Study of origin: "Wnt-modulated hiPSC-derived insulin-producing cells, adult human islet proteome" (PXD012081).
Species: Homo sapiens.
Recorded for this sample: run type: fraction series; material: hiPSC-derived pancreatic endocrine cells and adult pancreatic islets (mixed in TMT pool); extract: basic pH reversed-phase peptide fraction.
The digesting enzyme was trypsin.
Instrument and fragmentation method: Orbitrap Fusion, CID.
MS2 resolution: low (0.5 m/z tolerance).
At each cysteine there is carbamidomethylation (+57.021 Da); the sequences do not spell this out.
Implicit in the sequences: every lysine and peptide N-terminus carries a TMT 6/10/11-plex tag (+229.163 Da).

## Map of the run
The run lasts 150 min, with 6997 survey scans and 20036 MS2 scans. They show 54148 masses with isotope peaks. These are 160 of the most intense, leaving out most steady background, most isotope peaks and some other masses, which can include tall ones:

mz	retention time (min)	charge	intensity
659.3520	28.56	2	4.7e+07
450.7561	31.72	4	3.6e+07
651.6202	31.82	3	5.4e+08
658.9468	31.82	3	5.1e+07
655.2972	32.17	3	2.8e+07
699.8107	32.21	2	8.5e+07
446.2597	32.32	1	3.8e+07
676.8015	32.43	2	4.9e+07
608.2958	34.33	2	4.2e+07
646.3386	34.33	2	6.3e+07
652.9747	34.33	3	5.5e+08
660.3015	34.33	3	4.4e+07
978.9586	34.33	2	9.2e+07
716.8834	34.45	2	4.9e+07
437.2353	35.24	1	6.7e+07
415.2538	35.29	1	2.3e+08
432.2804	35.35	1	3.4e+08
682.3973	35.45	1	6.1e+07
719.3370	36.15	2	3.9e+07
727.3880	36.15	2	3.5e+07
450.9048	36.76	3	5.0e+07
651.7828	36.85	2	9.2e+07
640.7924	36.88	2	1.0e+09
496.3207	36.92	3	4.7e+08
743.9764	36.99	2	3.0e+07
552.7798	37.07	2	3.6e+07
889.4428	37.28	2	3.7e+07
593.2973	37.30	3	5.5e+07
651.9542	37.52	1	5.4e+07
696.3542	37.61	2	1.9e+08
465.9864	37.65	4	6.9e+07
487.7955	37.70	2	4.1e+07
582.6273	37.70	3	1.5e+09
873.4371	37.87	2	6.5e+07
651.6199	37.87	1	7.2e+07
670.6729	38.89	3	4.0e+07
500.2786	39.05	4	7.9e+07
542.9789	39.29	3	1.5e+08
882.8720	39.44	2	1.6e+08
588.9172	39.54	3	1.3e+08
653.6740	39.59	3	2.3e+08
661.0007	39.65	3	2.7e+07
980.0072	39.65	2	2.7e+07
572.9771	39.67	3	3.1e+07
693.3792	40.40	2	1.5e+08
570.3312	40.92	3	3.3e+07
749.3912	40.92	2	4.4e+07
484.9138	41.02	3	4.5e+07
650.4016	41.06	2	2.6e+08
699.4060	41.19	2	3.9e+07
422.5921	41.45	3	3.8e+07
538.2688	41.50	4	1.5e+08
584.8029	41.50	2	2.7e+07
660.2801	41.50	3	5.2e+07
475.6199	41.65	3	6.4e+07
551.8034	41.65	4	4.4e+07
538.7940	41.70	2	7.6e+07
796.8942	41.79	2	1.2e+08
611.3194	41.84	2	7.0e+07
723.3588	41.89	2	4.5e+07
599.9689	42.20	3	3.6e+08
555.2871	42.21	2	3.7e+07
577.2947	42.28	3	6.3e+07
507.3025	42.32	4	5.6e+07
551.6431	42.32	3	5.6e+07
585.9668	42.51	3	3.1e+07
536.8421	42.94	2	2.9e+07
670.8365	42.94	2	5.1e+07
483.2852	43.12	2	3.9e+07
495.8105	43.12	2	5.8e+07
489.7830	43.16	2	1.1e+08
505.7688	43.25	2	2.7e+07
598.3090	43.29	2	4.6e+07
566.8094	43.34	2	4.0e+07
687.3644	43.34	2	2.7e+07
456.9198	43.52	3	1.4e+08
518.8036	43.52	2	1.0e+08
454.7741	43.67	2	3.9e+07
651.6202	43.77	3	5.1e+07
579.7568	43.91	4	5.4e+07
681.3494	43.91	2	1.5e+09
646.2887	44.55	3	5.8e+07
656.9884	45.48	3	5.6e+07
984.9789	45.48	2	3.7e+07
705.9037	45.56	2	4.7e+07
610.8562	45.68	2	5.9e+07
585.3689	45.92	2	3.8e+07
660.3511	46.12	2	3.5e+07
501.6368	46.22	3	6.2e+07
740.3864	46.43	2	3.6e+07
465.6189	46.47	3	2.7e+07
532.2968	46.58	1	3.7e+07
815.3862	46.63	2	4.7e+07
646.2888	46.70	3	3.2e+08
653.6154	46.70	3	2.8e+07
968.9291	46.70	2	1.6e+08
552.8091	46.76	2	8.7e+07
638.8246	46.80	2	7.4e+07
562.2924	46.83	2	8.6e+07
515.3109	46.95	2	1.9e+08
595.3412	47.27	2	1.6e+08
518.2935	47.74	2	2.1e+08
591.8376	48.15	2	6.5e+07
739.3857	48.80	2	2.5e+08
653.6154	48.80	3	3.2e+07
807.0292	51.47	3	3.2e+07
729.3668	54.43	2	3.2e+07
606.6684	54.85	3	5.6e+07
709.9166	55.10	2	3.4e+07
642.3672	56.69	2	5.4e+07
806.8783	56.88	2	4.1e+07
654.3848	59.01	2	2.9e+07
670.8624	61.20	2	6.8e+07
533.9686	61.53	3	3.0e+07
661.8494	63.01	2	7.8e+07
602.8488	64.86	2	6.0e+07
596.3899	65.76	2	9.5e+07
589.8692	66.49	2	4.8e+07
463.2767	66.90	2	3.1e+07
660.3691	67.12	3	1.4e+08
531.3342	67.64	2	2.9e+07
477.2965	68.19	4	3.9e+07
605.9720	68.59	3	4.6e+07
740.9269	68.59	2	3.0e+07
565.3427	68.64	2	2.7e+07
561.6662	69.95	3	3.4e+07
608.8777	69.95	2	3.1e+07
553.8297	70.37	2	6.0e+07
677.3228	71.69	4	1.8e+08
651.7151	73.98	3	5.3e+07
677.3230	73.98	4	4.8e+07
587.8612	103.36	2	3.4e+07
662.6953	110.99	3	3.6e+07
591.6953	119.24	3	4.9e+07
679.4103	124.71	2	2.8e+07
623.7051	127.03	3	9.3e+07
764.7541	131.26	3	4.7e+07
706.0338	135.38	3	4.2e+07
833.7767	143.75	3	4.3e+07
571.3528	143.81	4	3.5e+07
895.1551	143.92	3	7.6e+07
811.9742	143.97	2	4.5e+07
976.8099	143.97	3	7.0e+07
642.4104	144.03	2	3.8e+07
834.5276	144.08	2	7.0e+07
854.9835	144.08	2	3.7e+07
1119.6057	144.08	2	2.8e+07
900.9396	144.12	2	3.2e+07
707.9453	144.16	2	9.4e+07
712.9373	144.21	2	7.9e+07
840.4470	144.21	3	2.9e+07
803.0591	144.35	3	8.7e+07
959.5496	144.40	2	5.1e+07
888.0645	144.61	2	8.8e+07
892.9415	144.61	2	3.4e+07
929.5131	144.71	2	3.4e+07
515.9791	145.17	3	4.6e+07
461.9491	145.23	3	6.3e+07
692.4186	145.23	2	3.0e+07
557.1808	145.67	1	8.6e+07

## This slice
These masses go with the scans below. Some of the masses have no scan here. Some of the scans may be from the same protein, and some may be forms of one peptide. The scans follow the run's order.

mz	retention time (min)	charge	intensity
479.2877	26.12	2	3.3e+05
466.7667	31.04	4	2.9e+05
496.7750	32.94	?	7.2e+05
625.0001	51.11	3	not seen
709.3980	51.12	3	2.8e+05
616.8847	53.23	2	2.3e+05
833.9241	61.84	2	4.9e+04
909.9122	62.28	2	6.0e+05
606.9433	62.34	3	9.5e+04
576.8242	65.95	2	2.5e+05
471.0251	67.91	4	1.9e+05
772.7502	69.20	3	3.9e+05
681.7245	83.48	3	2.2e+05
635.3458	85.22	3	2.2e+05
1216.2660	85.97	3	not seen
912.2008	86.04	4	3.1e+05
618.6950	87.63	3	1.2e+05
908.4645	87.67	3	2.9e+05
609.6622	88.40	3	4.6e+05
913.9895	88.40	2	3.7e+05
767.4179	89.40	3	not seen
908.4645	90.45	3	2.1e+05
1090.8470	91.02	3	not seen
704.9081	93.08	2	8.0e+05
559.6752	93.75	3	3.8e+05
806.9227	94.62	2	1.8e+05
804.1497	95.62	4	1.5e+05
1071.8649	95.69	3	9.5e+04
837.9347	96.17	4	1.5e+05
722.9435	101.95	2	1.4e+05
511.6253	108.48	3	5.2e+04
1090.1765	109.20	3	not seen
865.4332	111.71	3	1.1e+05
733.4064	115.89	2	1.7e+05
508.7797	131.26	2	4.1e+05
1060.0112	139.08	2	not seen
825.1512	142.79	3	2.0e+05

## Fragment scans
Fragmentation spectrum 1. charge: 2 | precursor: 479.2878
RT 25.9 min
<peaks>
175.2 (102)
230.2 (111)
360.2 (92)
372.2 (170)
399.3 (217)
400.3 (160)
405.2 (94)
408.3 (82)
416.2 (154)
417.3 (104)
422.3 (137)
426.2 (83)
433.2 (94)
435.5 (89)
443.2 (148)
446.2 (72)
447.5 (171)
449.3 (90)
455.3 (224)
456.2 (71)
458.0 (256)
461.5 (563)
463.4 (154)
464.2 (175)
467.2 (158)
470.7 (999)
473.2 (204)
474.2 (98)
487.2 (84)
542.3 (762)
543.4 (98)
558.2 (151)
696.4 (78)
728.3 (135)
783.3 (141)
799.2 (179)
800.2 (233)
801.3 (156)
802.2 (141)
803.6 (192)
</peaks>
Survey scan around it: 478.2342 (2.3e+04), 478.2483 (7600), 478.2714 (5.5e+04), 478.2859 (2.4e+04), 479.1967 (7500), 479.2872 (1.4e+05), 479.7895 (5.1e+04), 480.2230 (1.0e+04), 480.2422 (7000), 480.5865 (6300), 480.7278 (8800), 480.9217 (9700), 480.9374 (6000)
Candidate peptides:
* GLAAPGSR (prob. 99%)
Protein: Transmembrane protein 41B (TMEM41B, Q5BJD5)
Identified fragments: y1 = 175.2 | a2 = 372.2 | b2 = 400.3 | y4 = 416.2 | a3 = 443.2 | prec-18^2+ = 470.7 | y5 = 487.2 | b4 = 542.3 | b4 isotope = 543.4 | y6 = 558.2 | b6 = 696.4

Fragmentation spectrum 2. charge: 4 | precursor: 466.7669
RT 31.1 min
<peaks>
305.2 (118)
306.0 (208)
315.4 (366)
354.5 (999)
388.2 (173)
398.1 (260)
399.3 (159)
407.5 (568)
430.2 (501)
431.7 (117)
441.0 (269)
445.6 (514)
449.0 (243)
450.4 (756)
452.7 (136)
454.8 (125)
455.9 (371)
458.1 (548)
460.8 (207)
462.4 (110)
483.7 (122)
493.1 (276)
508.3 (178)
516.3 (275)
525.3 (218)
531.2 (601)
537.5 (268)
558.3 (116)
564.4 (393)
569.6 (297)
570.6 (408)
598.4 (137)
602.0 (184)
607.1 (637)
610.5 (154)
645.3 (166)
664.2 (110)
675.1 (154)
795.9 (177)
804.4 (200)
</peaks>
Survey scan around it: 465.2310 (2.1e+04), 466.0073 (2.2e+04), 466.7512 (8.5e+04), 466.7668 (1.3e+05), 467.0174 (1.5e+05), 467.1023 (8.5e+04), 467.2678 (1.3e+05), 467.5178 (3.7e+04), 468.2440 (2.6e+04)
Candidate peptides:
* RKAEFEEQNVR (prob. 98%)
Protein: CGG triplet repeat-binding protein 1 (CGGBP1, Q9UFW8)
Identified fragments: y3 = 388.2 | b6^3+ = 407.5 | b7^3+ = 450.4 | prec-18^4+ = 462.4 | y4 = 516.3 | b9^3+ = 531.2 | b10^3+ = 564.4 | b6^2+ = 610.5 | y5 = 645.3 | b7^2+ = 675.1 | b9^2+ = 795.9

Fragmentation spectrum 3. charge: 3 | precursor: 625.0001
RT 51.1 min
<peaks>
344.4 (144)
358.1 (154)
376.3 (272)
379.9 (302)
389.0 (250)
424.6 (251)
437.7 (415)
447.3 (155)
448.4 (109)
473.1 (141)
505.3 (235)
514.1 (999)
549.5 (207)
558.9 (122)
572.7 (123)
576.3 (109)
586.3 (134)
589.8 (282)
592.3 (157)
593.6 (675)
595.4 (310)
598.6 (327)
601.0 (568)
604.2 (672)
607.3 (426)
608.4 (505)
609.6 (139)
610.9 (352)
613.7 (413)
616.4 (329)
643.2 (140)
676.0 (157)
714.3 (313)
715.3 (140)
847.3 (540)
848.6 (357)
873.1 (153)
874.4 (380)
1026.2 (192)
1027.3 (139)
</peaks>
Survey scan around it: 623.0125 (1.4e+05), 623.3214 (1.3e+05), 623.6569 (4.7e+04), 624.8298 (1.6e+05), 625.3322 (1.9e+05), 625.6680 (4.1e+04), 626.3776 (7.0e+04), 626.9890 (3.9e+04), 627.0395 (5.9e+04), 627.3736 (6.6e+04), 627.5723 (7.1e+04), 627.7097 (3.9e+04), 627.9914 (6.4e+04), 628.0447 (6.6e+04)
Candidate peptides:
* LGAM(+15.99)SAAPSQPNSQIR (prob. 60%)
Protein: Death-inducer obliterator 1 (DIDO1, Q9BTC0), if the peptide is right
Identified fragments: b8^2+ = 473.1 | y9^2+ = 514.1 | y10^2+ = 549.5 | y6 = 714.3 | y6 isotope = 715.3 | b7 = 847.3 | y9 = 1026.2 | y9 isotope = 1027.3

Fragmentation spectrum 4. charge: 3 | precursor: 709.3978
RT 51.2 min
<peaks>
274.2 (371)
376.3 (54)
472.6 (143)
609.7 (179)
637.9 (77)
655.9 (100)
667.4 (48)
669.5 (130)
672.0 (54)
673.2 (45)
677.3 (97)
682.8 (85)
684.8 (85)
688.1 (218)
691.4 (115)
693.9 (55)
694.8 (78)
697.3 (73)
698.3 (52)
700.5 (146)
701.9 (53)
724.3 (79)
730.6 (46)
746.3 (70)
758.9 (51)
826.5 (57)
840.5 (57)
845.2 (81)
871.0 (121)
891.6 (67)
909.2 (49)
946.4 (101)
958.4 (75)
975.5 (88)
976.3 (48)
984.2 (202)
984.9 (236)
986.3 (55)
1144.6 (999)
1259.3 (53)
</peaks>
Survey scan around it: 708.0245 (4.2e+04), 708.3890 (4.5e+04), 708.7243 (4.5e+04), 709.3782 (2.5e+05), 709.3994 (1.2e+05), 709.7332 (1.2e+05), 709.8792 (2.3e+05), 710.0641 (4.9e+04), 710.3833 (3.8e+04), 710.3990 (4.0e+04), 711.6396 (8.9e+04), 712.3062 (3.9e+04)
Candidate peptides:
* DLKESGEGQGGYAK (prob. 99%)
Protein: NAD(P) transhydrogenase, mitochondrial (NNT, Q13423)
Identified fragments: y1 = 376.3 | b4^2+ = 472.6 | b7^2+ = 609.7 | b8^2+ = 637.9 | y4 = 667.4 | b9^2+ = 701.9 | y5 = 724.3 | b10^2+ = 730.6 | b11^2+ = 758.9 | b12^2+ = 840.5 | y13^2+ = 891.6

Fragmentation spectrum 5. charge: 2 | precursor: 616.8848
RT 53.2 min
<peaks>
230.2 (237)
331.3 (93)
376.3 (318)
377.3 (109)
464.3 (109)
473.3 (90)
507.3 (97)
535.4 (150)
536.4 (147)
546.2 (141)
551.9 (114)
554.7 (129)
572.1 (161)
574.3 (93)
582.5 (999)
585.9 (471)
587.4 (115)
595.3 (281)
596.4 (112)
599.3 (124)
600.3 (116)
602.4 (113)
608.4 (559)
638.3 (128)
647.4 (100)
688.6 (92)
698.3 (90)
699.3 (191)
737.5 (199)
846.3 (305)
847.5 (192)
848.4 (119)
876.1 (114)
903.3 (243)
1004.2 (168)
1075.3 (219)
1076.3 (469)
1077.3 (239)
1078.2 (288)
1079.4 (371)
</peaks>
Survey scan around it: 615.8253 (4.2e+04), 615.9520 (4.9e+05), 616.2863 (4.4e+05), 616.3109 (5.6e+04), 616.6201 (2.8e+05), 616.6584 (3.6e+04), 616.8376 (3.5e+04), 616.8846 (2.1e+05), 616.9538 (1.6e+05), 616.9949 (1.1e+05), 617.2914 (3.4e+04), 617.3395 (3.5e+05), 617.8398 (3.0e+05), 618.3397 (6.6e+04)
Candidate peptides:
* DQITAVK (prob. 30%)
Protein: Inactive dipeptidyl peptidase 10 (DPP10, Q8N608), if the peptide is right
Identified fragments: y1 = 376.3 | y1 isotope = 377.3 | b2 = 473.3 | y3 = 546.2 | y4 = 647.4

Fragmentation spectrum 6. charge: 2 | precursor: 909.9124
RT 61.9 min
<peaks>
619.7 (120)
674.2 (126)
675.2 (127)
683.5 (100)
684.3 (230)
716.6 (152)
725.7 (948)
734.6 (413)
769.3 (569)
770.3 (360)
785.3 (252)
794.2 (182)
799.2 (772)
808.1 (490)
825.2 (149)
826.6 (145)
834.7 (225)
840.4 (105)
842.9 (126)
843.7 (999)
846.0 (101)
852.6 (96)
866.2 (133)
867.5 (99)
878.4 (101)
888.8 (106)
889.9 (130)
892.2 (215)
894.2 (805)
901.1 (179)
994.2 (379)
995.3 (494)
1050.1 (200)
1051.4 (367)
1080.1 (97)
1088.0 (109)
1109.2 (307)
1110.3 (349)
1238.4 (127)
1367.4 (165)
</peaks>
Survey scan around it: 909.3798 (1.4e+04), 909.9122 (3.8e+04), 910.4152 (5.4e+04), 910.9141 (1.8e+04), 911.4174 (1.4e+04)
Candidate peptides:
* HLCEPGADGAETFAD (prob. 99%)
Protein: Chromodomain-helicase-DNA-binding protein 4 (CHD4, Q14839) (or a close relative)
Identified fragments: b4 = 769.3 | b4 isotope = 770.3 | y8 = 825.2 | b5 = 866.2 | b7 = 994.2 | y11 = 1050.1 | b8 = 1109.2

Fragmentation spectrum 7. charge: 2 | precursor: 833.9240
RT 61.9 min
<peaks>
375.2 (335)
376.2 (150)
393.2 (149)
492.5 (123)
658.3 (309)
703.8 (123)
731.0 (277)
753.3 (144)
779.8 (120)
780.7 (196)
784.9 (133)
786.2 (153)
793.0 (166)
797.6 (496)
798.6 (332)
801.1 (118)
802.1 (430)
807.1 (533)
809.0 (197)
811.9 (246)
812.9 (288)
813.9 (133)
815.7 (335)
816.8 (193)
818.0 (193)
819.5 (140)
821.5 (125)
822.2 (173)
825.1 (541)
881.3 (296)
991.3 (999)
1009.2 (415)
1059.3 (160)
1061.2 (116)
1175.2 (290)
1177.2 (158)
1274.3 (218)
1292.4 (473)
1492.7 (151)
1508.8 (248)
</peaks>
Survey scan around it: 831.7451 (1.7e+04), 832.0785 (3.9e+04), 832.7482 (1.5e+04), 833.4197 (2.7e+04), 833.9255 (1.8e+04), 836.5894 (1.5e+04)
Candidate peptides:
* YVNFQQPADAER (prob. 99%)
Protein: Polyadenylate-binding protein 1 (PABPC1, P11940) (or a close relative)
Identified fragments: y3 = 375.2 | b1 = 393.2 | y6 = 658.3 | b4 = 753.3 | y7 = 786.2 | prec-18^2+ = 825.1 | b5 = 881.3 | b6-18 = 991.3 | b6 = 1009.2 | y9 = 1061.2 | y10 = 1175.2 | b8 = 1177.2 | y11 = 1274.3 | b9 = 1292.4 | b11 = 1492.7

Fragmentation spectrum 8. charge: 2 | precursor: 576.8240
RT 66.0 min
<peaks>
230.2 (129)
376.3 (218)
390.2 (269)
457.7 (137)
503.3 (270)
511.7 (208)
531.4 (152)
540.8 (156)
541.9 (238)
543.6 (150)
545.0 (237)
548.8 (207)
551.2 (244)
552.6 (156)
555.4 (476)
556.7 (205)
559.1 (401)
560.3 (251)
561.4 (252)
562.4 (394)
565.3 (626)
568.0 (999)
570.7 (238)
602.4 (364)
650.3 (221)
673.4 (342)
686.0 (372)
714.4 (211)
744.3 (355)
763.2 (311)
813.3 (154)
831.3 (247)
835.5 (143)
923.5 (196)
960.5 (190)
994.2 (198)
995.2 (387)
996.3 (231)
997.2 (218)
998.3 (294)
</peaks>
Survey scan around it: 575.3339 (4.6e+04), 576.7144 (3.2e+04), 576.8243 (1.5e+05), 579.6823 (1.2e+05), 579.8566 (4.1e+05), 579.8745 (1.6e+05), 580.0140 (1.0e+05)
Candidate peptides:
* CLVAASFR (prob. 99%)
Protein: Phospholipid-transporting ATPase ABCA3 (ABCA3, Q99758)
Identified fragments: b1 = 390.2 | b2 = 503.3 | y5 = 551.2 | prec-18^2+ = 568.0 | b3 = 602.4 | y6 = 650.3 | b4 = 673.4 | b5 = 744.3 | y7 = 763.2 | b6-18 = 813.3 | b6 = 831.3 | b7-18 = 960.5

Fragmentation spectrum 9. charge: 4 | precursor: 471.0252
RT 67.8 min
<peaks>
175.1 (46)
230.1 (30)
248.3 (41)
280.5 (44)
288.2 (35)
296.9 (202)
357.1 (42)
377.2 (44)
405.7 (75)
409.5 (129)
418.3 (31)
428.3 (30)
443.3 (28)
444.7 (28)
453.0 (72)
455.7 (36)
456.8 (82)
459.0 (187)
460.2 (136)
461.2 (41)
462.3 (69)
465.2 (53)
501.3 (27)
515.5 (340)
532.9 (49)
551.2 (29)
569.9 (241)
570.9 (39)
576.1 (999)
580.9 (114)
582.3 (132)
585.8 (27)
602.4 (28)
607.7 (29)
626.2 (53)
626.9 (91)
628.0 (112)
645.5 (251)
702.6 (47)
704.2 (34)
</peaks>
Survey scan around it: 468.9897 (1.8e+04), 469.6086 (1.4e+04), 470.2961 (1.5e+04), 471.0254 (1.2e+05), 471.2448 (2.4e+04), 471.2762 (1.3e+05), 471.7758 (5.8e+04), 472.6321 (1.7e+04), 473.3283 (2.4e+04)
Candidate peptides:
* KTEVLMENFRR (prob. 99%)
Protein: RuvB-like 1 (RUVBL1, Q9Y265)
Identified fragments: y1 = 175.1 | y4^2+ = 296.9 | b3^2+ = 409.5 | b4^2+ = 459.0 | b5^2+ = 515.5 | y8^2+ = 532.9 | b10^3+ = 569.9 | b6^2+ = 580.9 | b7^2+ = 645.5 | b8^2+ = 702.6

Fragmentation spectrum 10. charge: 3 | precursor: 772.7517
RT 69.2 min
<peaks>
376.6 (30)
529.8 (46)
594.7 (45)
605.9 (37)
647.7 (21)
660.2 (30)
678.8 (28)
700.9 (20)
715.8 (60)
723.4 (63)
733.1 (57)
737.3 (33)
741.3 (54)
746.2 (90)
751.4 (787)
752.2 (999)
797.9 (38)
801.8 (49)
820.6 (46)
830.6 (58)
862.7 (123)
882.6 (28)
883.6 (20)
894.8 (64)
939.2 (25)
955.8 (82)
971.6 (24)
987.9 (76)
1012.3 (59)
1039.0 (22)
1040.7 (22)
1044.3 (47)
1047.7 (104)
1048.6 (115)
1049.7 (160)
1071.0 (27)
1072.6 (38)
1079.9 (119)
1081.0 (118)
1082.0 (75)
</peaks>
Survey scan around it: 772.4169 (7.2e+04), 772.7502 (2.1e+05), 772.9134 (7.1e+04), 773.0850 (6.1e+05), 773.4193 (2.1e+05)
Candidate peptides:
* LGEGEGSM(+15.99)TKEEFAK (prob. 90%)
Protein: Sorting nexin-5 (SNX5, Q9Y5X3)
Identified fragments: y1 = 376.6 | b3 = 529.8 | y3 = 594.7 | b5 = 715.8 | b10^2+ = 733.1 | b11^2+ = 797.9 | y10^2+ = 801.8 | y12^2+ = 894.8 | y14^2+ = 987.9

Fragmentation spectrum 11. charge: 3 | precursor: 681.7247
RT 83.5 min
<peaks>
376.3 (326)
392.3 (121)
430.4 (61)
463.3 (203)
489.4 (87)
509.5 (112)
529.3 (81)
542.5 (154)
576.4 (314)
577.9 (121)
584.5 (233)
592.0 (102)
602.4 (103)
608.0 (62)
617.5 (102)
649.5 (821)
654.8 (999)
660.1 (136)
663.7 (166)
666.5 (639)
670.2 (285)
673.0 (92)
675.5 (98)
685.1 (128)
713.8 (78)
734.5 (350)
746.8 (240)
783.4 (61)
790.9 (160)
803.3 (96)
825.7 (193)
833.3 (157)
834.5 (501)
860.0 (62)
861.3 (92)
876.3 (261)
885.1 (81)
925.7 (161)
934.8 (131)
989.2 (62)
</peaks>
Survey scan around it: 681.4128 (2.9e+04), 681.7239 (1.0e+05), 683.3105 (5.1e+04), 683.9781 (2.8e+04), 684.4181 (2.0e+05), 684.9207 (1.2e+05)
Candidate peptides:
* GRPQDSVNVDAVISK (prob. 99%)
Protein: Serine/threonine-protein phosphatase 2A regulatory subunit B'' subunit beta (PPP2R3B, Q9Y5P8)
Identified fragments: y1 = 376.3 | b5^2+ = 392.3 | y2 = 463.3 | b8^2+ = 542.5 | y3 = 576.4 | b9^2+ = 592.0 | b10^2+ = 649.5 | y4 = 675.5 | b11^2+ = 685.1 | b12^2+ = 734.5 | b5 = 783.4 | b13^2+ = 790.9 | b14^2+ = 834.5

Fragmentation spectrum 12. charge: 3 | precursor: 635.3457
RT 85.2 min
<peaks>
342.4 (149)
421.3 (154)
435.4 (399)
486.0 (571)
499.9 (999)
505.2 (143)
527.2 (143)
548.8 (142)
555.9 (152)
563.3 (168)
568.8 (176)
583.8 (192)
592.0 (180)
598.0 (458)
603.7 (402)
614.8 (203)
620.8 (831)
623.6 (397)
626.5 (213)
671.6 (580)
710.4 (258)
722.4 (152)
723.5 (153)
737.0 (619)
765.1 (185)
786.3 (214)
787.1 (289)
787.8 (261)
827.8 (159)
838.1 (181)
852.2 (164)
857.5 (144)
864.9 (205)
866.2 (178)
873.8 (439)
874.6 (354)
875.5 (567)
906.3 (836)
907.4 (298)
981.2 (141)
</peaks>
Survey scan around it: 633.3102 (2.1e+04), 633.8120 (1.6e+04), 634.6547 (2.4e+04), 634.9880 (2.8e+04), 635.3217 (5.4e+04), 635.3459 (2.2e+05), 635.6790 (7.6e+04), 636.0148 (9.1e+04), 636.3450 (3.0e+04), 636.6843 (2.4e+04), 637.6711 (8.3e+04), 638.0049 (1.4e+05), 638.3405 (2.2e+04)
Candidate peptides:
* TPVRGEEPVFMVTGR (prob. 99%)
Protein: RNA-binding protein MEX3A (MEX3A, A1L020)
Identified fragments: b4^2+ = 342.4 | b6^2+ = 435.4 | b7^2+ = 499.9 | b3 = 527.2 | y5 = 563.3 | b9^2+ = 598.0 | b10^2+ = 671.6 | y6 = 710.4 | b5-18 = 722.4 | b11^2+ = 737.0 | b12^2+ = 786.3 | y14^2+ = 787.8 | y8 = 906.3 | y8 isotope = 907.4

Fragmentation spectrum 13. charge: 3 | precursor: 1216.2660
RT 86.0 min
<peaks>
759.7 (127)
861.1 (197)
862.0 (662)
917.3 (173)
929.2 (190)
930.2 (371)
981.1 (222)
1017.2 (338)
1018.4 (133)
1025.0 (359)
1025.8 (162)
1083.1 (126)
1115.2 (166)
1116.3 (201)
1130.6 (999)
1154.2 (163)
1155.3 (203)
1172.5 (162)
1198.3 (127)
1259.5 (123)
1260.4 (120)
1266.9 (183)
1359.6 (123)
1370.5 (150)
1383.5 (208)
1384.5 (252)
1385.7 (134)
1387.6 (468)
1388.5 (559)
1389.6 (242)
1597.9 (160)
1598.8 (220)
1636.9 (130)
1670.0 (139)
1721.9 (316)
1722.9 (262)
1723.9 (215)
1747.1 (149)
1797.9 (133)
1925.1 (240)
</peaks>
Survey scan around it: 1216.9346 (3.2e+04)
Candidate peptides:
* QTNNQNWGSQPIAQQPLQGGDHSGN(+0.98)YGYK (prob. 70%)
* QTNNQNWGSQPIAQQPLQ(+0.98)GGDHSGNYGYK (prob. 10%)
Protein: Heterogeneous nuclear ribonucleoprotein Q (SYNCRIP, O60506), if the peptide is right
Identified fragments for the first candidate: y14^2+ = 862.0 | b6 = 929.2 | y16-18^2+ = 981.1 | y7 = 1018.4 | b7 = 1115.2 | y19^2+ = 1130.6 | y8 = 1155.3 | b8 = 1172.5 | b9 = 1259.5 | b9 isotope = 1260.4 | y22^2+ = 1266.9 | y23^2+ or a10 = 1359.6 | b10-17 = 1370.5 | y11 = 1384.5 | y11 isotope = 1385.7 | b10 = 1387.6 | b12 = 1597.9

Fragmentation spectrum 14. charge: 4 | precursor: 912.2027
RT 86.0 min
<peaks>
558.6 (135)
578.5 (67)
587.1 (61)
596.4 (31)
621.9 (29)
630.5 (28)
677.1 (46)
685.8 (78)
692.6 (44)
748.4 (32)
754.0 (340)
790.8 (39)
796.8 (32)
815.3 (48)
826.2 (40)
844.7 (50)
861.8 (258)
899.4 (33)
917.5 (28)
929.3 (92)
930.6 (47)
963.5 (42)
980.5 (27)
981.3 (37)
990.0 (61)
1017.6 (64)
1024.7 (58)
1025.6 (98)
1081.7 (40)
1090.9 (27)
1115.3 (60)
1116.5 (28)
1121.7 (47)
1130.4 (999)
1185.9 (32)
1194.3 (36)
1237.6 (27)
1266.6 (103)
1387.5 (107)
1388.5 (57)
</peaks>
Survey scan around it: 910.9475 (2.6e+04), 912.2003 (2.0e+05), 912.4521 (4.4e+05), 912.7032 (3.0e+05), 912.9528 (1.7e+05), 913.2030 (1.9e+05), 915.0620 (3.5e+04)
Candidate peptides:
* QTNNQNWGSQPIAQQPLQGGDHSGNYGYK (prob. 99%)
Protein: Heterogeneous nuclear ribonucleoprotein Q (SYNCRIP, O60506)
Identified fragments: b7^2+ = 558.6 | y3 = 596.4 | y19^3+ = 754.0 | b5 = 815.3 | y14^2+ = 861.8 | b6 = 929.3 | y6 = 930.6 | y7 = 1017.6 | y18^2+ = 1081.7 | b7 = 1115.3 | b7 isotope = 1116.5 | y19^2+ = 1130.4 | y20^2+ = 1194.3 | y22^2+ = 1266.6 | b10 = 1387.5 | b10 isotope = 1388.5

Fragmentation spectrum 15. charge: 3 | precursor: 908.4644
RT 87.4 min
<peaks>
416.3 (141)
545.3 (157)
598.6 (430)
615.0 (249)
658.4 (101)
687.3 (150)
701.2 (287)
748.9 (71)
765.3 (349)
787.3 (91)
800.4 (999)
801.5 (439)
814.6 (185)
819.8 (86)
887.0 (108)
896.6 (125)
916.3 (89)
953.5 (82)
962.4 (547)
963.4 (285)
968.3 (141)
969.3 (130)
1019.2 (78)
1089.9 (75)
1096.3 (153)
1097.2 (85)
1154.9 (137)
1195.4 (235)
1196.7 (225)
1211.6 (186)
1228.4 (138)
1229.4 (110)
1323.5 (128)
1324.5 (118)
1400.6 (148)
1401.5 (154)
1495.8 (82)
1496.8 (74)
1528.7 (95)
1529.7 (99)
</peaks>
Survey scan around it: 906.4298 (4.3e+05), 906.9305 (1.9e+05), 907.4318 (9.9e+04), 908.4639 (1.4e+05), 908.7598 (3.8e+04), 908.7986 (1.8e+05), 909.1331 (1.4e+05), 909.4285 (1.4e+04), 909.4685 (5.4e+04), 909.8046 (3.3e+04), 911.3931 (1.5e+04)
Candidate peptides:
* QNSQLPAQVQN(+0.98)GPSQEELEIQR (prob. 90%)
Protein: Protein enabled homolog (ENAH, Q8N8S7)
Identified fragments: y3 = 416.3 | y4 = 545.3 | b9^2+ = 598.6 | y10^2+ = 615.0 | y5 = 658.4 | b4 = 687.3 | y12^2+ = 701.2 | y13^2+ = 765.3 | y6 = 787.3 | b5 = 800.4 | b5 isotope = 801.5 | y14^2+ = 814.6 | y7 = 916.3 | y17-18^2+ = 953.5 | y17^2+ = 962.4 | b7 = 968.3 | y18^2+ = 1019.2 | b18^2+ = 1089.9 | b8 = 1096.3 | b8 isotope = 1097.2 | b19^2+ = 1154.9 | b9 = 1195.4 | b20^2+ or y10-17 = 1211.6 | y10 = 1228.4 | y10 isotope = 1229.4 | b10 = 1323.5 | b10 isotope = 1324.5 | y12 = 1400.6 | y12 isotope = 1401.5 | b12 = 1495.8 | b12 isotope = 1496.8 | y13 = 1528.7 | y13 isotope = 1529.7

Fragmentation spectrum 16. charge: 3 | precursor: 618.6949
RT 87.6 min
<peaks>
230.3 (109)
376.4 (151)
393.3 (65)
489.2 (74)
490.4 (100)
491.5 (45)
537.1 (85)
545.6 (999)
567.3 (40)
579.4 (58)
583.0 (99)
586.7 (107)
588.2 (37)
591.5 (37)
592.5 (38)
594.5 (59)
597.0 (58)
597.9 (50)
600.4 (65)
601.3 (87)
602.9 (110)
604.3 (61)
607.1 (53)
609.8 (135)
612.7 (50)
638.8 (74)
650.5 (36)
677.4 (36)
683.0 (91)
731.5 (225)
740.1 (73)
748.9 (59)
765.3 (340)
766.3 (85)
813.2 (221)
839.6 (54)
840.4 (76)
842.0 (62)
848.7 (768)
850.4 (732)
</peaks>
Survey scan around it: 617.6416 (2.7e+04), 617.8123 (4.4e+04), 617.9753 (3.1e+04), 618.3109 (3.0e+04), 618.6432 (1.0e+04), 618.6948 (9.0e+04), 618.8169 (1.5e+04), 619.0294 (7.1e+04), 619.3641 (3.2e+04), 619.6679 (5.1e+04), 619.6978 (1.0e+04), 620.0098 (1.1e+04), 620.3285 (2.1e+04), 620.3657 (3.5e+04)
Candidate peptides:
* YWADIKENK (prob. 99%)
Protein: Nuclear receptor-binding protein (NRBP1, Q9UHY1)
Identified fragments: y1 = 376.4 | b1 = 393.3 | y4^2+ = 489.2 | y2 = 490.4 | y5^2+ = 545.6 | b2 = 579.4 | y3-18 = 601.3 | y6^2+ = 602.9 | b3 = 650.5 | b7^2+ = 683.0 | b8^2+ = 740.1 | b4 = 765.3 | b4 isotope = 766.3

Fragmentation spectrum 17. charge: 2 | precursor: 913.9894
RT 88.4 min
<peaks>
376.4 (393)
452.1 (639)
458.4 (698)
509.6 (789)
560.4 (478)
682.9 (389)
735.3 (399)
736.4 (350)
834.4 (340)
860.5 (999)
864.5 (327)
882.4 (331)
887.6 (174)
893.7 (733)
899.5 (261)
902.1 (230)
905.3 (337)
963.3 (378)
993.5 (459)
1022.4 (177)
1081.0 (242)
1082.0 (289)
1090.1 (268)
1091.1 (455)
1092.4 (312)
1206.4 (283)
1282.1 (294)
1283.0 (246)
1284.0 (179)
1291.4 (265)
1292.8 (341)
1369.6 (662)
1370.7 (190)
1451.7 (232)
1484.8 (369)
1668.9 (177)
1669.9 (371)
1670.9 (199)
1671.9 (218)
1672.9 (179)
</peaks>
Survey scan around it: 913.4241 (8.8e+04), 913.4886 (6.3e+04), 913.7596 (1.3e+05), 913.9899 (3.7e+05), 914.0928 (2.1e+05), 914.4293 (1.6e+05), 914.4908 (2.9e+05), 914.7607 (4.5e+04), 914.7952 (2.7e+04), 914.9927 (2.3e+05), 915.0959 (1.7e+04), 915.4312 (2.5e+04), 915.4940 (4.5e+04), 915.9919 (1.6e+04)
Candidate peptides:
* IDYNVEQSCIK (prob. 99%)
Protein: Isoform A of Syntaxin-16 (STX16, O14662-2) (or a close relative)
Identified fragments: y1 = 376.4 | b2 = 458.4 | b4 = 735.3 | b5 = 834.4 | y5 = 864.5 | prec-18^2+ = 905.3 | b6 = 963.3 | y6 = 993.5 | y7 = 1092.4 | y8 = 1206.4 | y9 = 1369.6 | y9 isotope = 1370.7 | b10 = 1451.7 | y10 = 1484.8

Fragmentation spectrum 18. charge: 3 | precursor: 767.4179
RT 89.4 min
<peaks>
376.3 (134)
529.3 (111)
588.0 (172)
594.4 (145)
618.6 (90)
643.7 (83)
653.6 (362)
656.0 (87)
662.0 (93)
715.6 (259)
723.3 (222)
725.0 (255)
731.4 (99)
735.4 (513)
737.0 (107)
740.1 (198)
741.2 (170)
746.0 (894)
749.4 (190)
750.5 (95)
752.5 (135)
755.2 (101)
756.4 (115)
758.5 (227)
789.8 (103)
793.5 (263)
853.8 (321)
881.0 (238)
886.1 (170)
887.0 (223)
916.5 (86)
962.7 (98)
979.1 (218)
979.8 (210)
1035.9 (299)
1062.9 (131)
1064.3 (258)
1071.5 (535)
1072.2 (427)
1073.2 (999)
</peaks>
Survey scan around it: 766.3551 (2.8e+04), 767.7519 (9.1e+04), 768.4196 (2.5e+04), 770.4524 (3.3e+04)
Against scan 10, the neutral mass is about 16.00 Da lighter. Shared peaks include that scan's b3, b5, y1 and y3. Shifted by that mass, divided by the ion's charge: that scan's b10^2+ to 725.0, b11^2+ to 789.8, y10^2+ to 793.5, y14^2+ to 979.8.
Candidate peptides:
* LGEGEGSMTKEEFAK (prob. 99%)
Protein: Sorting nexin-5 (SNX5, Q9Y5X3)
Identified fragments: y1 = 376.3 | b3 = 529.3 | y3 = 594.4 | y14^3+ = 653.6 | y7^2+ = 656.0 | b5 = 715.6 | y4 = 723.3 | b10^2+ = 725.0 | b11^2+ = 789.8 | y10^2+ = 793.5 | b12^2+ = 853.8 | y14^2+ = 979.8

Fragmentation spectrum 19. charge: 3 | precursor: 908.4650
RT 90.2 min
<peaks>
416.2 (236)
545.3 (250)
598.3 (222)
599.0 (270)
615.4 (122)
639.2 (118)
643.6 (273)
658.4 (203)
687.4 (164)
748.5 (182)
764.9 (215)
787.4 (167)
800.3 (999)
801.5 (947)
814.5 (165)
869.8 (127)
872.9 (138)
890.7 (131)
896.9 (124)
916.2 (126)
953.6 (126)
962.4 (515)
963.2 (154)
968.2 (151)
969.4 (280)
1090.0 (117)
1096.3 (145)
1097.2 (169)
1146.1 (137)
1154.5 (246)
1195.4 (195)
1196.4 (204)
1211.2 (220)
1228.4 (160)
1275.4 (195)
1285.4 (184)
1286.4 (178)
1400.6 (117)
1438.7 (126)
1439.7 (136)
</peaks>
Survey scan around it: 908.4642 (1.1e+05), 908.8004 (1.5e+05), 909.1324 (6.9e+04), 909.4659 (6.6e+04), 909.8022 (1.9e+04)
Same precursor as scan 15, but 3 min later. Shared peaks include that scan's y5, y6, y7, y10, y12, y13^2+, y14^2+ and y17^2+.
Candidate peptides:
* QNSQLPAQVQN(+0.98)GPSQEELEIQR (prob. 98%)
Protein: Protein enabled homolog (ENAH, Q8N8S7)
Identified fragments: y3 = 416.2 | y4 = 545.3 | y11^2+ = 643.6 | y5 = 658.4 | b4 = 687.4 | b12^2+ = 748.5 | y13^2+ = 764.9 | y6 = 787.4 | b5 = 800.3 | y14^2+ = 814.5 | y7 = 916.2 | y17-18^2+ = 953.6 | y17^2+ = 962.4 | b16^2+ = 969.4 | b18^2+ = 1090.0 | b19^2+ = 1154.5 | b9 = 1195.4 | b20^2+ = 1211.2 | y10 = 1228.4 | b21^2+ = 1275.4 | y11 = 1285.4 | y11 isotope = 1286.4 | y12 = 1400.6 | b11 = 1438.7 | b11 isotope = 1439.7

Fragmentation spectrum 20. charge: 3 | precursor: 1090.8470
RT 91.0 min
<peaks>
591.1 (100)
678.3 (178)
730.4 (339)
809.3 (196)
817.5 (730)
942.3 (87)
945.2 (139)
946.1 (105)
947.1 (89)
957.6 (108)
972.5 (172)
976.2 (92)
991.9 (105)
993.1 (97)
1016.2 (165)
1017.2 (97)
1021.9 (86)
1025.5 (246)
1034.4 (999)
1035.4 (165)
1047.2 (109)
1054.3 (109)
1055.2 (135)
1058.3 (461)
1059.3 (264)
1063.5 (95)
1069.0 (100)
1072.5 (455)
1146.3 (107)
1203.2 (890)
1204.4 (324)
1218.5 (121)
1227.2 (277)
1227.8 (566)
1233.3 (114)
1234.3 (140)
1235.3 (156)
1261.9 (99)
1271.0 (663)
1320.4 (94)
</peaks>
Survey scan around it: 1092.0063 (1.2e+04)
Candidate peptides:
* QVSSVSPCEPGTSGFNSSSSSYMSSQK (prob. 90%)
Protein: DNA polymerase iota (POLI, Q9UNA4)
Identified fragments: y3 = 591.1 | y4 = 678.3 | b5 = 730.4 | y5 = 809.3 | b6 = 817.5 | y16^2+ = 957.6 | y6 = 972.5 | b17^2+ = 976.2 | y18-18^2+ = 1025.5 | y18^2+ = 1034.4 | y8 = 1146.3 | y21^2+ = 1227.8 | y9 = 1233.3 | y22^2+ = 1271.0 | y10 or y23^2+ = 1320.4

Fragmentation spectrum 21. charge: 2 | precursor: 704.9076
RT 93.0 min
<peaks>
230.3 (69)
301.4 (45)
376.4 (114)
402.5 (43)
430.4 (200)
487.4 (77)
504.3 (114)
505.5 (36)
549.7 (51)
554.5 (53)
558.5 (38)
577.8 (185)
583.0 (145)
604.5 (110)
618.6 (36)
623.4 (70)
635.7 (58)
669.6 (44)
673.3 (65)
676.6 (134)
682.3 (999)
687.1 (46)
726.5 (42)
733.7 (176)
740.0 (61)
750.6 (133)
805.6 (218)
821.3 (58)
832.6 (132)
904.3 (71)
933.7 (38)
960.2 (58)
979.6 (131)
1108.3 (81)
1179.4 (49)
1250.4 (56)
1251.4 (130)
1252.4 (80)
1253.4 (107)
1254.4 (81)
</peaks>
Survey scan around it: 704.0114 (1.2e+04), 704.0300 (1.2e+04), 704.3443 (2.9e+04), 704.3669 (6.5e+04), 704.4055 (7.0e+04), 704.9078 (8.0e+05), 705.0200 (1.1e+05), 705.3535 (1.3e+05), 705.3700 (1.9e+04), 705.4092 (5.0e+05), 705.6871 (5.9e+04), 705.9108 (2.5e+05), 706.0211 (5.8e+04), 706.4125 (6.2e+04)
Candidate peptides:
* AEEVFEVK (prob. 30%)
Protein: Neuralized-like protein 4 (NEURL4, Q96JN8), if the peptide is right
Identified fragments: b1 = 301.4 | y1 = 376.4 | a2 = 402.5 | b2 = 430.4 | y3 = 604.5 | b5 = 805.6 | y5-18 = 832.6 | y6 = 979.6

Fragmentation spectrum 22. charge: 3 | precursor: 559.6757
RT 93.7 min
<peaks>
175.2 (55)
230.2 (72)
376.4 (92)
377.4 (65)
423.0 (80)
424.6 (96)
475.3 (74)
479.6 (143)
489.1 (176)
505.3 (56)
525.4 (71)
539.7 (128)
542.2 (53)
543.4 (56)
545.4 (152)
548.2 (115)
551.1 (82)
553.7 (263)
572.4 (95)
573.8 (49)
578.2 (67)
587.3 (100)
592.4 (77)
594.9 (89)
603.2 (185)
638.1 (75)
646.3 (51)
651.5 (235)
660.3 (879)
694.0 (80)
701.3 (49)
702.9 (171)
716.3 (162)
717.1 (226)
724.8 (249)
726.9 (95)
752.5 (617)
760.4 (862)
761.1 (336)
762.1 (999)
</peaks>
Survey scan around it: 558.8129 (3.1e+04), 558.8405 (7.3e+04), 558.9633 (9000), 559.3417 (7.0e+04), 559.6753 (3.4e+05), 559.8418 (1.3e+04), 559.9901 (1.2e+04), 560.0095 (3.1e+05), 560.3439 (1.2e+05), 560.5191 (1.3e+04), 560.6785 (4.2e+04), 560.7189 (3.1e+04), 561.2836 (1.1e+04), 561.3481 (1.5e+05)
Candidate peptides:
* FLKEEVNIAR (prob. 98%)
Protein: Neuronal-specific septin-3 (SEPTIN3, Q9UH03)
Identified fragments: y1 = 175.2 | b3^2+ = 424.6 | b4^2+ = 489.1 | y5 = 572.4 | b6^2+ = 603.2 | b7^2+ = 660.3 | y6 = 701.3 | b8^2+ = 716.3

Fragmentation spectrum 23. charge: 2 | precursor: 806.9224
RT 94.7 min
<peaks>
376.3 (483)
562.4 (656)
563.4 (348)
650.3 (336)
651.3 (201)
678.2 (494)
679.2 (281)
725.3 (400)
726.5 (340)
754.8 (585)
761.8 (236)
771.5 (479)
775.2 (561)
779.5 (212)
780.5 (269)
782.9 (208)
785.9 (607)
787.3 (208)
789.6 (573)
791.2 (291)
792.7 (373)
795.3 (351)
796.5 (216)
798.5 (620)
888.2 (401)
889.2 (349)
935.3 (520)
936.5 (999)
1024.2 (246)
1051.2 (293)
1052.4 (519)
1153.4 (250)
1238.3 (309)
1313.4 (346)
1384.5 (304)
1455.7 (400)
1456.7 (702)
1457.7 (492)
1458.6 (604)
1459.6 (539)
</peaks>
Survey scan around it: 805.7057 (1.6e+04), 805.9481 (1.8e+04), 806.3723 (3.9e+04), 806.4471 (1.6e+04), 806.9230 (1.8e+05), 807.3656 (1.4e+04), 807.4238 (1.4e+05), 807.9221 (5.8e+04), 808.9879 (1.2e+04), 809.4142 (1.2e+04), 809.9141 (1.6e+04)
Candidate peptides:
* ACGCPLYWK (prob. 99%)
Protein: Serine/threonine-protein phosphatase 2A regulatory subunit B'' subunit beta (PPP2R3B, Q9Y5P8)
Identified fragments: y1 = 376.3 | y2 = 562.4 | b4 = 678.2 | b4 isotope = 679.2 | y3 = 725.3 | b5 = 775.2 | b6 = 888.2 | y5 = 935.3 | b7 = 1051.2

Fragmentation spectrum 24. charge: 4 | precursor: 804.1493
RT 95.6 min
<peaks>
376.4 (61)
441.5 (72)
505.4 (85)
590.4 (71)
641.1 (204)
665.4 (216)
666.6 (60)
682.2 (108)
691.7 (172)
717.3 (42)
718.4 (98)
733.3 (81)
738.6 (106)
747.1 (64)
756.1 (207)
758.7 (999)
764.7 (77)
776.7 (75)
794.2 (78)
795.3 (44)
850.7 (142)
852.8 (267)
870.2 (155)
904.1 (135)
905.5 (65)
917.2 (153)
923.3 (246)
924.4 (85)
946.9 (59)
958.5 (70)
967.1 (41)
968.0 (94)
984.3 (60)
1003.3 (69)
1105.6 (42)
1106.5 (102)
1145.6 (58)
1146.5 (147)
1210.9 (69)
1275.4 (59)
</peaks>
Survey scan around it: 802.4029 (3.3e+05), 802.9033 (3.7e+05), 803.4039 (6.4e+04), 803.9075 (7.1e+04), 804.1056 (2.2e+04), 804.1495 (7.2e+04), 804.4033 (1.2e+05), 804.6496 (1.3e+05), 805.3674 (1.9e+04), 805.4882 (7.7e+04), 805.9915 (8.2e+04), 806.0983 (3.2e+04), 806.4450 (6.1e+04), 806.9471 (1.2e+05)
Candidate peptides:
* NM(+15.99)VGAGEVDEDLEVETKEECEK (prob. 99%)
Protein: Splicing factor 45 (RBM17, Q96I25)
Identified fragments: y1 = 376.4 | y2 = 505.4 | b3 = 590.4 | y6^2+ = 641.1 | y3 = 665.4 | b11^2+ = 682.2 | y7^2+ = 691.7 | b5 = 718.4 | b12^2+ = 738.6 | y8^2+ = 756.1 | b14^2+ = 852.8 | y10^2+ = 870.2 | y5-18 = 905.5 | b15^2+ = 917.2 | y5 = 923.3 | y5 isotope = 924.4 | b16-18^2+ = 958.5 | y12^2+ = 984.3 | y14^2+ = 1106.5 | b17^2+ or y15-18^2+ = 1146.5

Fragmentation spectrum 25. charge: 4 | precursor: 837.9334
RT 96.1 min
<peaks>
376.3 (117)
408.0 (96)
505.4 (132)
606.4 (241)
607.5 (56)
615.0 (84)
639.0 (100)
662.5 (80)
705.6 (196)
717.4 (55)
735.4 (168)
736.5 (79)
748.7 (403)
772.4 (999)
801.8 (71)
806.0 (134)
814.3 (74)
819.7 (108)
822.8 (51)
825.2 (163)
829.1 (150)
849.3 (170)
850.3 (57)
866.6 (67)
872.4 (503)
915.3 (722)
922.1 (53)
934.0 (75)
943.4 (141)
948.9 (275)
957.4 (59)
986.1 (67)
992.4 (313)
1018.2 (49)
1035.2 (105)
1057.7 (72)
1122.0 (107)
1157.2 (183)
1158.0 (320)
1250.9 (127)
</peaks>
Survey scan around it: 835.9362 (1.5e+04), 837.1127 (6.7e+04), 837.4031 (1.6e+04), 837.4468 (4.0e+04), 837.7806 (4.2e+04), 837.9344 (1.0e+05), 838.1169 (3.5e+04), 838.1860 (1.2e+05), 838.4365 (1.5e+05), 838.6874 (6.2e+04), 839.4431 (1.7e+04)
Candidate peptides:
* REPSDAKTEEQIAAEEAWNETEK (prob. 99%)
Protein: Unconventional myosin-XVIIIa (MYO18A, Q92614)
Identified fragments: y1 = 376.3 | b5^2+ = 408.0 | y2 = 505.4 | y3 = 606.4 | y3 isotope = 607.5 | b13^3+ = 639.0 | b14^3+ = 662.5 | b15^3+ = 705.6 | y4-18 = 717.4 | y4 = 735.4 | y4 isotope = 736.5 | b16^3+ = 748.7 | b17^3+ = 772.4 | b5 = 814.3 | y5 = 849.3 | y5 isotope = 850.3 | b19^3+ = 872.4 | b20^3+ = 915.3 | b12^2+ = 922.1 | b13^2+ = 957.4 | b15^2+ = 1057.7 | b16^2+ = 1122.0 | b17^2+ = 1158.0 | b18^2+ = 1250.9

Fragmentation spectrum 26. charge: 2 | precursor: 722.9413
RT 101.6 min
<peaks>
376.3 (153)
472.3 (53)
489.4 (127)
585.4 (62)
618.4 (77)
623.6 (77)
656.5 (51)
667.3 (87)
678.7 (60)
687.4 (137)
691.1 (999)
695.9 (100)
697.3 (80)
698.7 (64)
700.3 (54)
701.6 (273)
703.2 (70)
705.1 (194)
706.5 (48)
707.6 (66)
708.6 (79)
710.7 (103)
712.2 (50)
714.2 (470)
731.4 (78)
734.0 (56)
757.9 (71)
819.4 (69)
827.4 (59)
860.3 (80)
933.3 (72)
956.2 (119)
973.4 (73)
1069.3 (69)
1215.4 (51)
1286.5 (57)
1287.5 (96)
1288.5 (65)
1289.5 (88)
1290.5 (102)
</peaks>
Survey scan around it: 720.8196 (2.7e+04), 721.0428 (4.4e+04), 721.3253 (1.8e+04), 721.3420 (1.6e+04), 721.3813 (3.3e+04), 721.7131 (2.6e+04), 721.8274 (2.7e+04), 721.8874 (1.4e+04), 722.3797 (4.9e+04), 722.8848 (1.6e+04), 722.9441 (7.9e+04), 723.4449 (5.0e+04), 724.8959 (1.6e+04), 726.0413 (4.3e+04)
Candidate peptides:
* NQLELELK (prob. 98%)
Protein: Isoform 3 of Protein RUFY3 (RUFY3, Q7L099-3) (or a close relative)
Identified fragments: y1 = 376.3 | y2 = 489.4 | b3 = 585.4 | y3 = 618.4 | b4-17 = 697.3 | y4 = 731.4 | b5 = 827.4 | y5 = 860.3 | b6 = 956.2 | y6 = 973.4 | b7 = 1069.3

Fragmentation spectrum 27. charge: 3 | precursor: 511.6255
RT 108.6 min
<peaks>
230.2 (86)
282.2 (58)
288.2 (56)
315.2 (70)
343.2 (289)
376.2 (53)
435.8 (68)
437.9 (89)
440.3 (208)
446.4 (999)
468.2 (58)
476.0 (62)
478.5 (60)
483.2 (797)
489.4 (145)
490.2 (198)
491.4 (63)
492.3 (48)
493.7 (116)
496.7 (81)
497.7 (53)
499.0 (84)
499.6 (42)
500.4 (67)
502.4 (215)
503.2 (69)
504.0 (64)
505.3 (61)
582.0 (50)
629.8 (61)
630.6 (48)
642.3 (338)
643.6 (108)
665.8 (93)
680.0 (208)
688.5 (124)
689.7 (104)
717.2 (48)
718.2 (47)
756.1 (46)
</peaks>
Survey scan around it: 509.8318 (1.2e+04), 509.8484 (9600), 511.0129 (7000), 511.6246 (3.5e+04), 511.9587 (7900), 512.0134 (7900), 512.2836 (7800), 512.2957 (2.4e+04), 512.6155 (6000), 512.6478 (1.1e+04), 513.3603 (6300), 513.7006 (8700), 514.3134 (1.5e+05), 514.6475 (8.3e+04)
Candidate peptides: no reliable match

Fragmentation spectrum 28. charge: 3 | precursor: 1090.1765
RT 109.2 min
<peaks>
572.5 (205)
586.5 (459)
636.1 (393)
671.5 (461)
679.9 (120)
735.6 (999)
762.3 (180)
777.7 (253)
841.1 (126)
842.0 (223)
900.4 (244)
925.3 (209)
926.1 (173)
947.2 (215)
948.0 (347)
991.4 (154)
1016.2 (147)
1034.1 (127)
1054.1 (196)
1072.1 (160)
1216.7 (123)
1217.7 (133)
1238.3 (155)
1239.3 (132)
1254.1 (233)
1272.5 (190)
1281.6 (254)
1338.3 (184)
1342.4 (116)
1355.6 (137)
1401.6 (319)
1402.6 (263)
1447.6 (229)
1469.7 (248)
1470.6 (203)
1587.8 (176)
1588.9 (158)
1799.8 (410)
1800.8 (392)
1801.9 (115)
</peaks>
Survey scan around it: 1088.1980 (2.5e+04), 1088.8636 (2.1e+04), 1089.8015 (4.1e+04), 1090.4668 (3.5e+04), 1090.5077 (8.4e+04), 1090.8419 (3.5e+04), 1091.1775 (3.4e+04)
Candidate peptides:
* CIGPGCCHVAQPDSVYCSNDCILK (prob. 90%)
Protein: Death-inducer obliterator 1 (DIDO1, Q9BTC0)
Identified fragments: b8^2+ = 586.5 | b9^2+ = 636.1 | b10^2+ = 671.5 | b11^2+ = 735.6 | y4 = 762.3 | y13^2+ = 900.4 | y6 = 991.4 | b16^2+ = 1016.2 | b20^2+ = 1254.1 | y9 = 1401.6 | y9 isotope = 1402.6 | b11 = 1469.7 | b11 isotope = 1470.6 | y11 = 1587.8 | y11 isotope = 1588.9 | y13 = 1799.8 | y13 isotope = 1800.8

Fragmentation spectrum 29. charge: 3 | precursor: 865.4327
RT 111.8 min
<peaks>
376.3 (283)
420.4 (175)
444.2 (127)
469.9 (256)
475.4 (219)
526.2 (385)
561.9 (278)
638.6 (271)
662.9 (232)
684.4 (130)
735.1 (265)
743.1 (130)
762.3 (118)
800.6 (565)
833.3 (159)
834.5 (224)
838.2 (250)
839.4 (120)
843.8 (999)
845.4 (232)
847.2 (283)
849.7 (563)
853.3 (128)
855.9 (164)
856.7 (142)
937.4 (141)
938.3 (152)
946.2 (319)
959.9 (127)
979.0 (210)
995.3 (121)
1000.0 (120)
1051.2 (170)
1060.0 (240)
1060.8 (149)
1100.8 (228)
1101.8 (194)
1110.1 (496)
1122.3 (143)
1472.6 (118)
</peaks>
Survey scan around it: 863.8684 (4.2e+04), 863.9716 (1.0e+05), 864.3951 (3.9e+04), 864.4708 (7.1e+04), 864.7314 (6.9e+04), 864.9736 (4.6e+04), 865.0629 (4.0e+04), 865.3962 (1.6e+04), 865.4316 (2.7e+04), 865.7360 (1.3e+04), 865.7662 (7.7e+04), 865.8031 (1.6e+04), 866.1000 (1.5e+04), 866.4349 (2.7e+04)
Candidate peptides:
* QAHLCVLASN(+0.98)CDEPMYVK (prob. 95%)
Protein: Small ribosomal subunit protein eS12 (RPS12, P25398)
Identified fragments: y1 = 376.3 | b5^2+ = 420.4 | b6^2+ = 469.9 | y2 = 475.4 | b7^2+ = 526.2 | b8^2+ = 561.9 | y3 = 638.6 | b10^2+ = 662.9 | y9-18^2+ = 684.4 | b11^2+ = 743.1 | b12^2+ = 800.6 | b13-18^2+ = 855.9 | b15^2+ = 979.0 | b17^2+ = 1110.1 | y10 = 1472.6

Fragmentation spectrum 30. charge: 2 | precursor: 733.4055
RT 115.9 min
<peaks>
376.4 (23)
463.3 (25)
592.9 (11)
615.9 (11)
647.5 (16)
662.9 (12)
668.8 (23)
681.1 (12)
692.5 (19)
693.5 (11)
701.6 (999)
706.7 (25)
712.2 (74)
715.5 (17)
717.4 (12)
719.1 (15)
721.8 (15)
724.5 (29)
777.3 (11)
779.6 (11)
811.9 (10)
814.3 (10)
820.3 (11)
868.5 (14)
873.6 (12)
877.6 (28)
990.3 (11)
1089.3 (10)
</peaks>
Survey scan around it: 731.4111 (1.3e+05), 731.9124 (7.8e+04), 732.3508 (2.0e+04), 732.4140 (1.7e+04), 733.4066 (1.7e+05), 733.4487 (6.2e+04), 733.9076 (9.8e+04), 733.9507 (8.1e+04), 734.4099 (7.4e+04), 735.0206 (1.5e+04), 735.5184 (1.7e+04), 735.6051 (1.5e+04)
Candidate peptides:
* FGQIM(+15.99)IENLR (prob. 60%)
Protein: Leucine carboxyl methyltransferase 1 (LCMT1, Q9UIC8), if the peptide is right
Identified fragments: prec-18^2+ = 724.5

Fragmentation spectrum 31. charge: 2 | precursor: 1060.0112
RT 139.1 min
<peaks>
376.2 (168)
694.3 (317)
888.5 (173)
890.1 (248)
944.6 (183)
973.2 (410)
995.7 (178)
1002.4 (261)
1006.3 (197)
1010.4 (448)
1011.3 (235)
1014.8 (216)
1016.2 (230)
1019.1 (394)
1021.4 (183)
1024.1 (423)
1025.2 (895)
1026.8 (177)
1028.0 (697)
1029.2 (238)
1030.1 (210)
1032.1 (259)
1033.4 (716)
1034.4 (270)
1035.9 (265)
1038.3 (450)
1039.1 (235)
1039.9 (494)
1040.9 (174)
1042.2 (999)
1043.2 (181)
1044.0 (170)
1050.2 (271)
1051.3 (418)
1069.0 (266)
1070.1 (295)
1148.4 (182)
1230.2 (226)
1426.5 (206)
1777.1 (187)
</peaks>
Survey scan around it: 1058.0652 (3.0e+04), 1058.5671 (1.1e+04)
Candidate peptides:
* WGSFSCDCPVGFGGK (prob. 90%)
Protein: Cadherin EGF LAG seven-pass G-type receptor 3 (CELSR3, Q9NYQ7)
Identified fragments: y1 = 376.2 | y5 = 694.3 | y7 = 890.1 | y8 = 1050.2 | b7 = 1069.0 | y9-17 = 1148.4

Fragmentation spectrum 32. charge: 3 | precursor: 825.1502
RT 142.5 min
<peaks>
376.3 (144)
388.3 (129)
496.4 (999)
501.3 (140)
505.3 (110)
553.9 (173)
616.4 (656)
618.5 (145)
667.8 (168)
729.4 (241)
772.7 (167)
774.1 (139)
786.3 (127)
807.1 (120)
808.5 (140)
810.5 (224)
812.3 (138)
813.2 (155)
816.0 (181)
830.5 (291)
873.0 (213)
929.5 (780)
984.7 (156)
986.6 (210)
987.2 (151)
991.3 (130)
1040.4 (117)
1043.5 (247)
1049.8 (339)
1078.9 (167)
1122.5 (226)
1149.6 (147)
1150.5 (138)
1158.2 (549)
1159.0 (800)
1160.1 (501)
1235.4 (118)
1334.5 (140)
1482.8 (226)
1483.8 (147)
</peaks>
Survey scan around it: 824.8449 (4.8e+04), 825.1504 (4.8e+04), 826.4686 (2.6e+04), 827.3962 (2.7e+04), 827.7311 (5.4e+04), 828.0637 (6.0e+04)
Candidate peptides:
* SAIDLTPIVVEDKEEK (prob. 99%)
Protein: Chromodomain-helicase-DNA-binding protein 4 (CHD4, Q14839)
Identified fragments: y1 = 376.3 | b2 = 388.3 | y4^2+ = 496.4 | b3 = 501.3 | y2 = 505.3 | y5^2+ = 553.9 | b4 = 616.4 | y6^2+ = 618.5 | y7^2+ = 667.8 | b5 = 729.4 | y9^2+ = 774.1 | b6 = 830.5 | y11^2+ = 873.0 | y12^2+ = 929.5 | y13^2+ = 987.2 | y14^2+ = 1043.5 | b15^2+ = 1049.8 | y7 = 1334.5 | b12 = 1482.8 | b12 isotope = 1483.8

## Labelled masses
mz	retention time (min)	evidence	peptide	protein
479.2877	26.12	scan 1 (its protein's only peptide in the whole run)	GLAAPGSR	TMEM41B (rests on one peptide)
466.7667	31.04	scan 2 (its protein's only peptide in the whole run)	RKAEFEEQNVR	CGGBP1 (rests on one peptide)
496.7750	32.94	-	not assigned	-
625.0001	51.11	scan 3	LGAM(+15.99)SAAPSQPNSQIR (uncertain)	DIDO1, if the peptide is right
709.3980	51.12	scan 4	DLKESGEGQGGYAK	NNT
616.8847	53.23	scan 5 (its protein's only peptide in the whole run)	DQITAVK (only a guess)	DPP10, if the peptide is right (rests on one peptide)
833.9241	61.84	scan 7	YVNFQQPADAER	PABPC1 (or a close relative)
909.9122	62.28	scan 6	HLCEPGADGAETFAD	CHD4 (or a close relative)
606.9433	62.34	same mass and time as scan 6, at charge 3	HLCEPGADGAETFAD	CHD4 (or a close relative)
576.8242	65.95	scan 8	CLVAASFR	ABCA3
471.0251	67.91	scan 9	KTEVLMENFRR	RUVBL1
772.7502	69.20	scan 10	LGEGEGSM(+15.99)TKEEFAK	SNX5
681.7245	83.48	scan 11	GRPQDSVNVDAVISK	PPP2R3B
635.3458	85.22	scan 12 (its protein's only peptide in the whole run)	TPVRGEEPVFMVTGR	MEX3A (rests on one peptide)
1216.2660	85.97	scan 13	QTNNQNWGSQPIAQQPLQGGDHSGN(+0.98)YGYK (uncertain)	SYNCRIP, if the peptide is right
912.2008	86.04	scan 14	QTNNQNWGSQPIAQQPLQGGDHSGNYGYK	SYNCRIP
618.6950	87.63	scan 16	YWADIKENK	NRBP1
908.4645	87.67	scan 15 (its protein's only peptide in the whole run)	QNSQLPAQVQN(+0.98)GPSQEELEIQR	ENAH (rests on one peptide)
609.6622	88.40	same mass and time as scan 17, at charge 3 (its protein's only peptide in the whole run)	IDYNVEQSCIK	STX16 (or a close relative) (rests on one peptide)
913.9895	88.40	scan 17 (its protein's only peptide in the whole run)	IDYNVEQSCIK	STX16 (or a close relative) (rests on one peptide)
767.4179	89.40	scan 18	LGEGEGSMTKEEFAK	SNX5
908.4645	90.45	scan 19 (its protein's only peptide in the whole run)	QNSQLPAQVQN(+0.98)GPSQEELEIQR	ENAH (rests on one peptide)
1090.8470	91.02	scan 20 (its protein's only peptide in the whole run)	QVSSVSPCEPGTSGFNSSSSSYMSSQK	POLI (rests on one peptide)
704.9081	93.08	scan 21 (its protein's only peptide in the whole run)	AEEVFEVK (only a guess)	NEURL4, if the peptide is right (rests on one peptide)
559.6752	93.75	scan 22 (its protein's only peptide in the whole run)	FLKEEVNIAR	SEPTIN3 (rests on one peptide)
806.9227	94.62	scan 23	ACGCPLYWK	PPP2R3B
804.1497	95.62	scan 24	NM(+15.99)VGAGEVDEDLEVETKEECEK	RBM17
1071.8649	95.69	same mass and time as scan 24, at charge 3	NM(+15.99)VGAGEVDEDLEVETKEECEK	RBM17
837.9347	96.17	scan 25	REPSDAKTEEQIAAEEAWNETEK	MYO18A
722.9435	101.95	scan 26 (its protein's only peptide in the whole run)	NQLELELK	RUFY3 (or a close relative) (rests on one peptide)
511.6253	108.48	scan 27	not assigned	-
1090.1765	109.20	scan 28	CIGPGCCHVAQPDSVYCSNDCILK	DIDO1
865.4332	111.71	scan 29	QAHLCVLASN(+0.98)CDEPMYVK	RPS12
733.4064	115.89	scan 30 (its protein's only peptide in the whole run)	FGQIM(+15.99)IENLR (uncertain)	LCMT1, if the peptide is right (rests on one peptide)
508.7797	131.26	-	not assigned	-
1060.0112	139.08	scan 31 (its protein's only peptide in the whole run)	WGSFSCDCPVGFGGK	CELSR3 (rests on one peptide)
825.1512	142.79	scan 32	SAIDLTPIVVEDKEEK	CHD4

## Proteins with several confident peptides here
- Scans 6 and 32: 2 peptides of Chromodomain-helicase-DNA-binding protein 4 (CHD4, Q14839). These scans cover residues 1466-1480 and 1648-1663 of its 1912 residues. 1 of the peptides could also come from a close relative.
- Scans 11 and 23: 2 peptides of Serine/threonine-protein phosphatase 2A regulatory subunit B'' subunit beta (PPP2R3B, Q9Y5P8). These scans cover residues 133-147 and 171-179 of its 575 residues.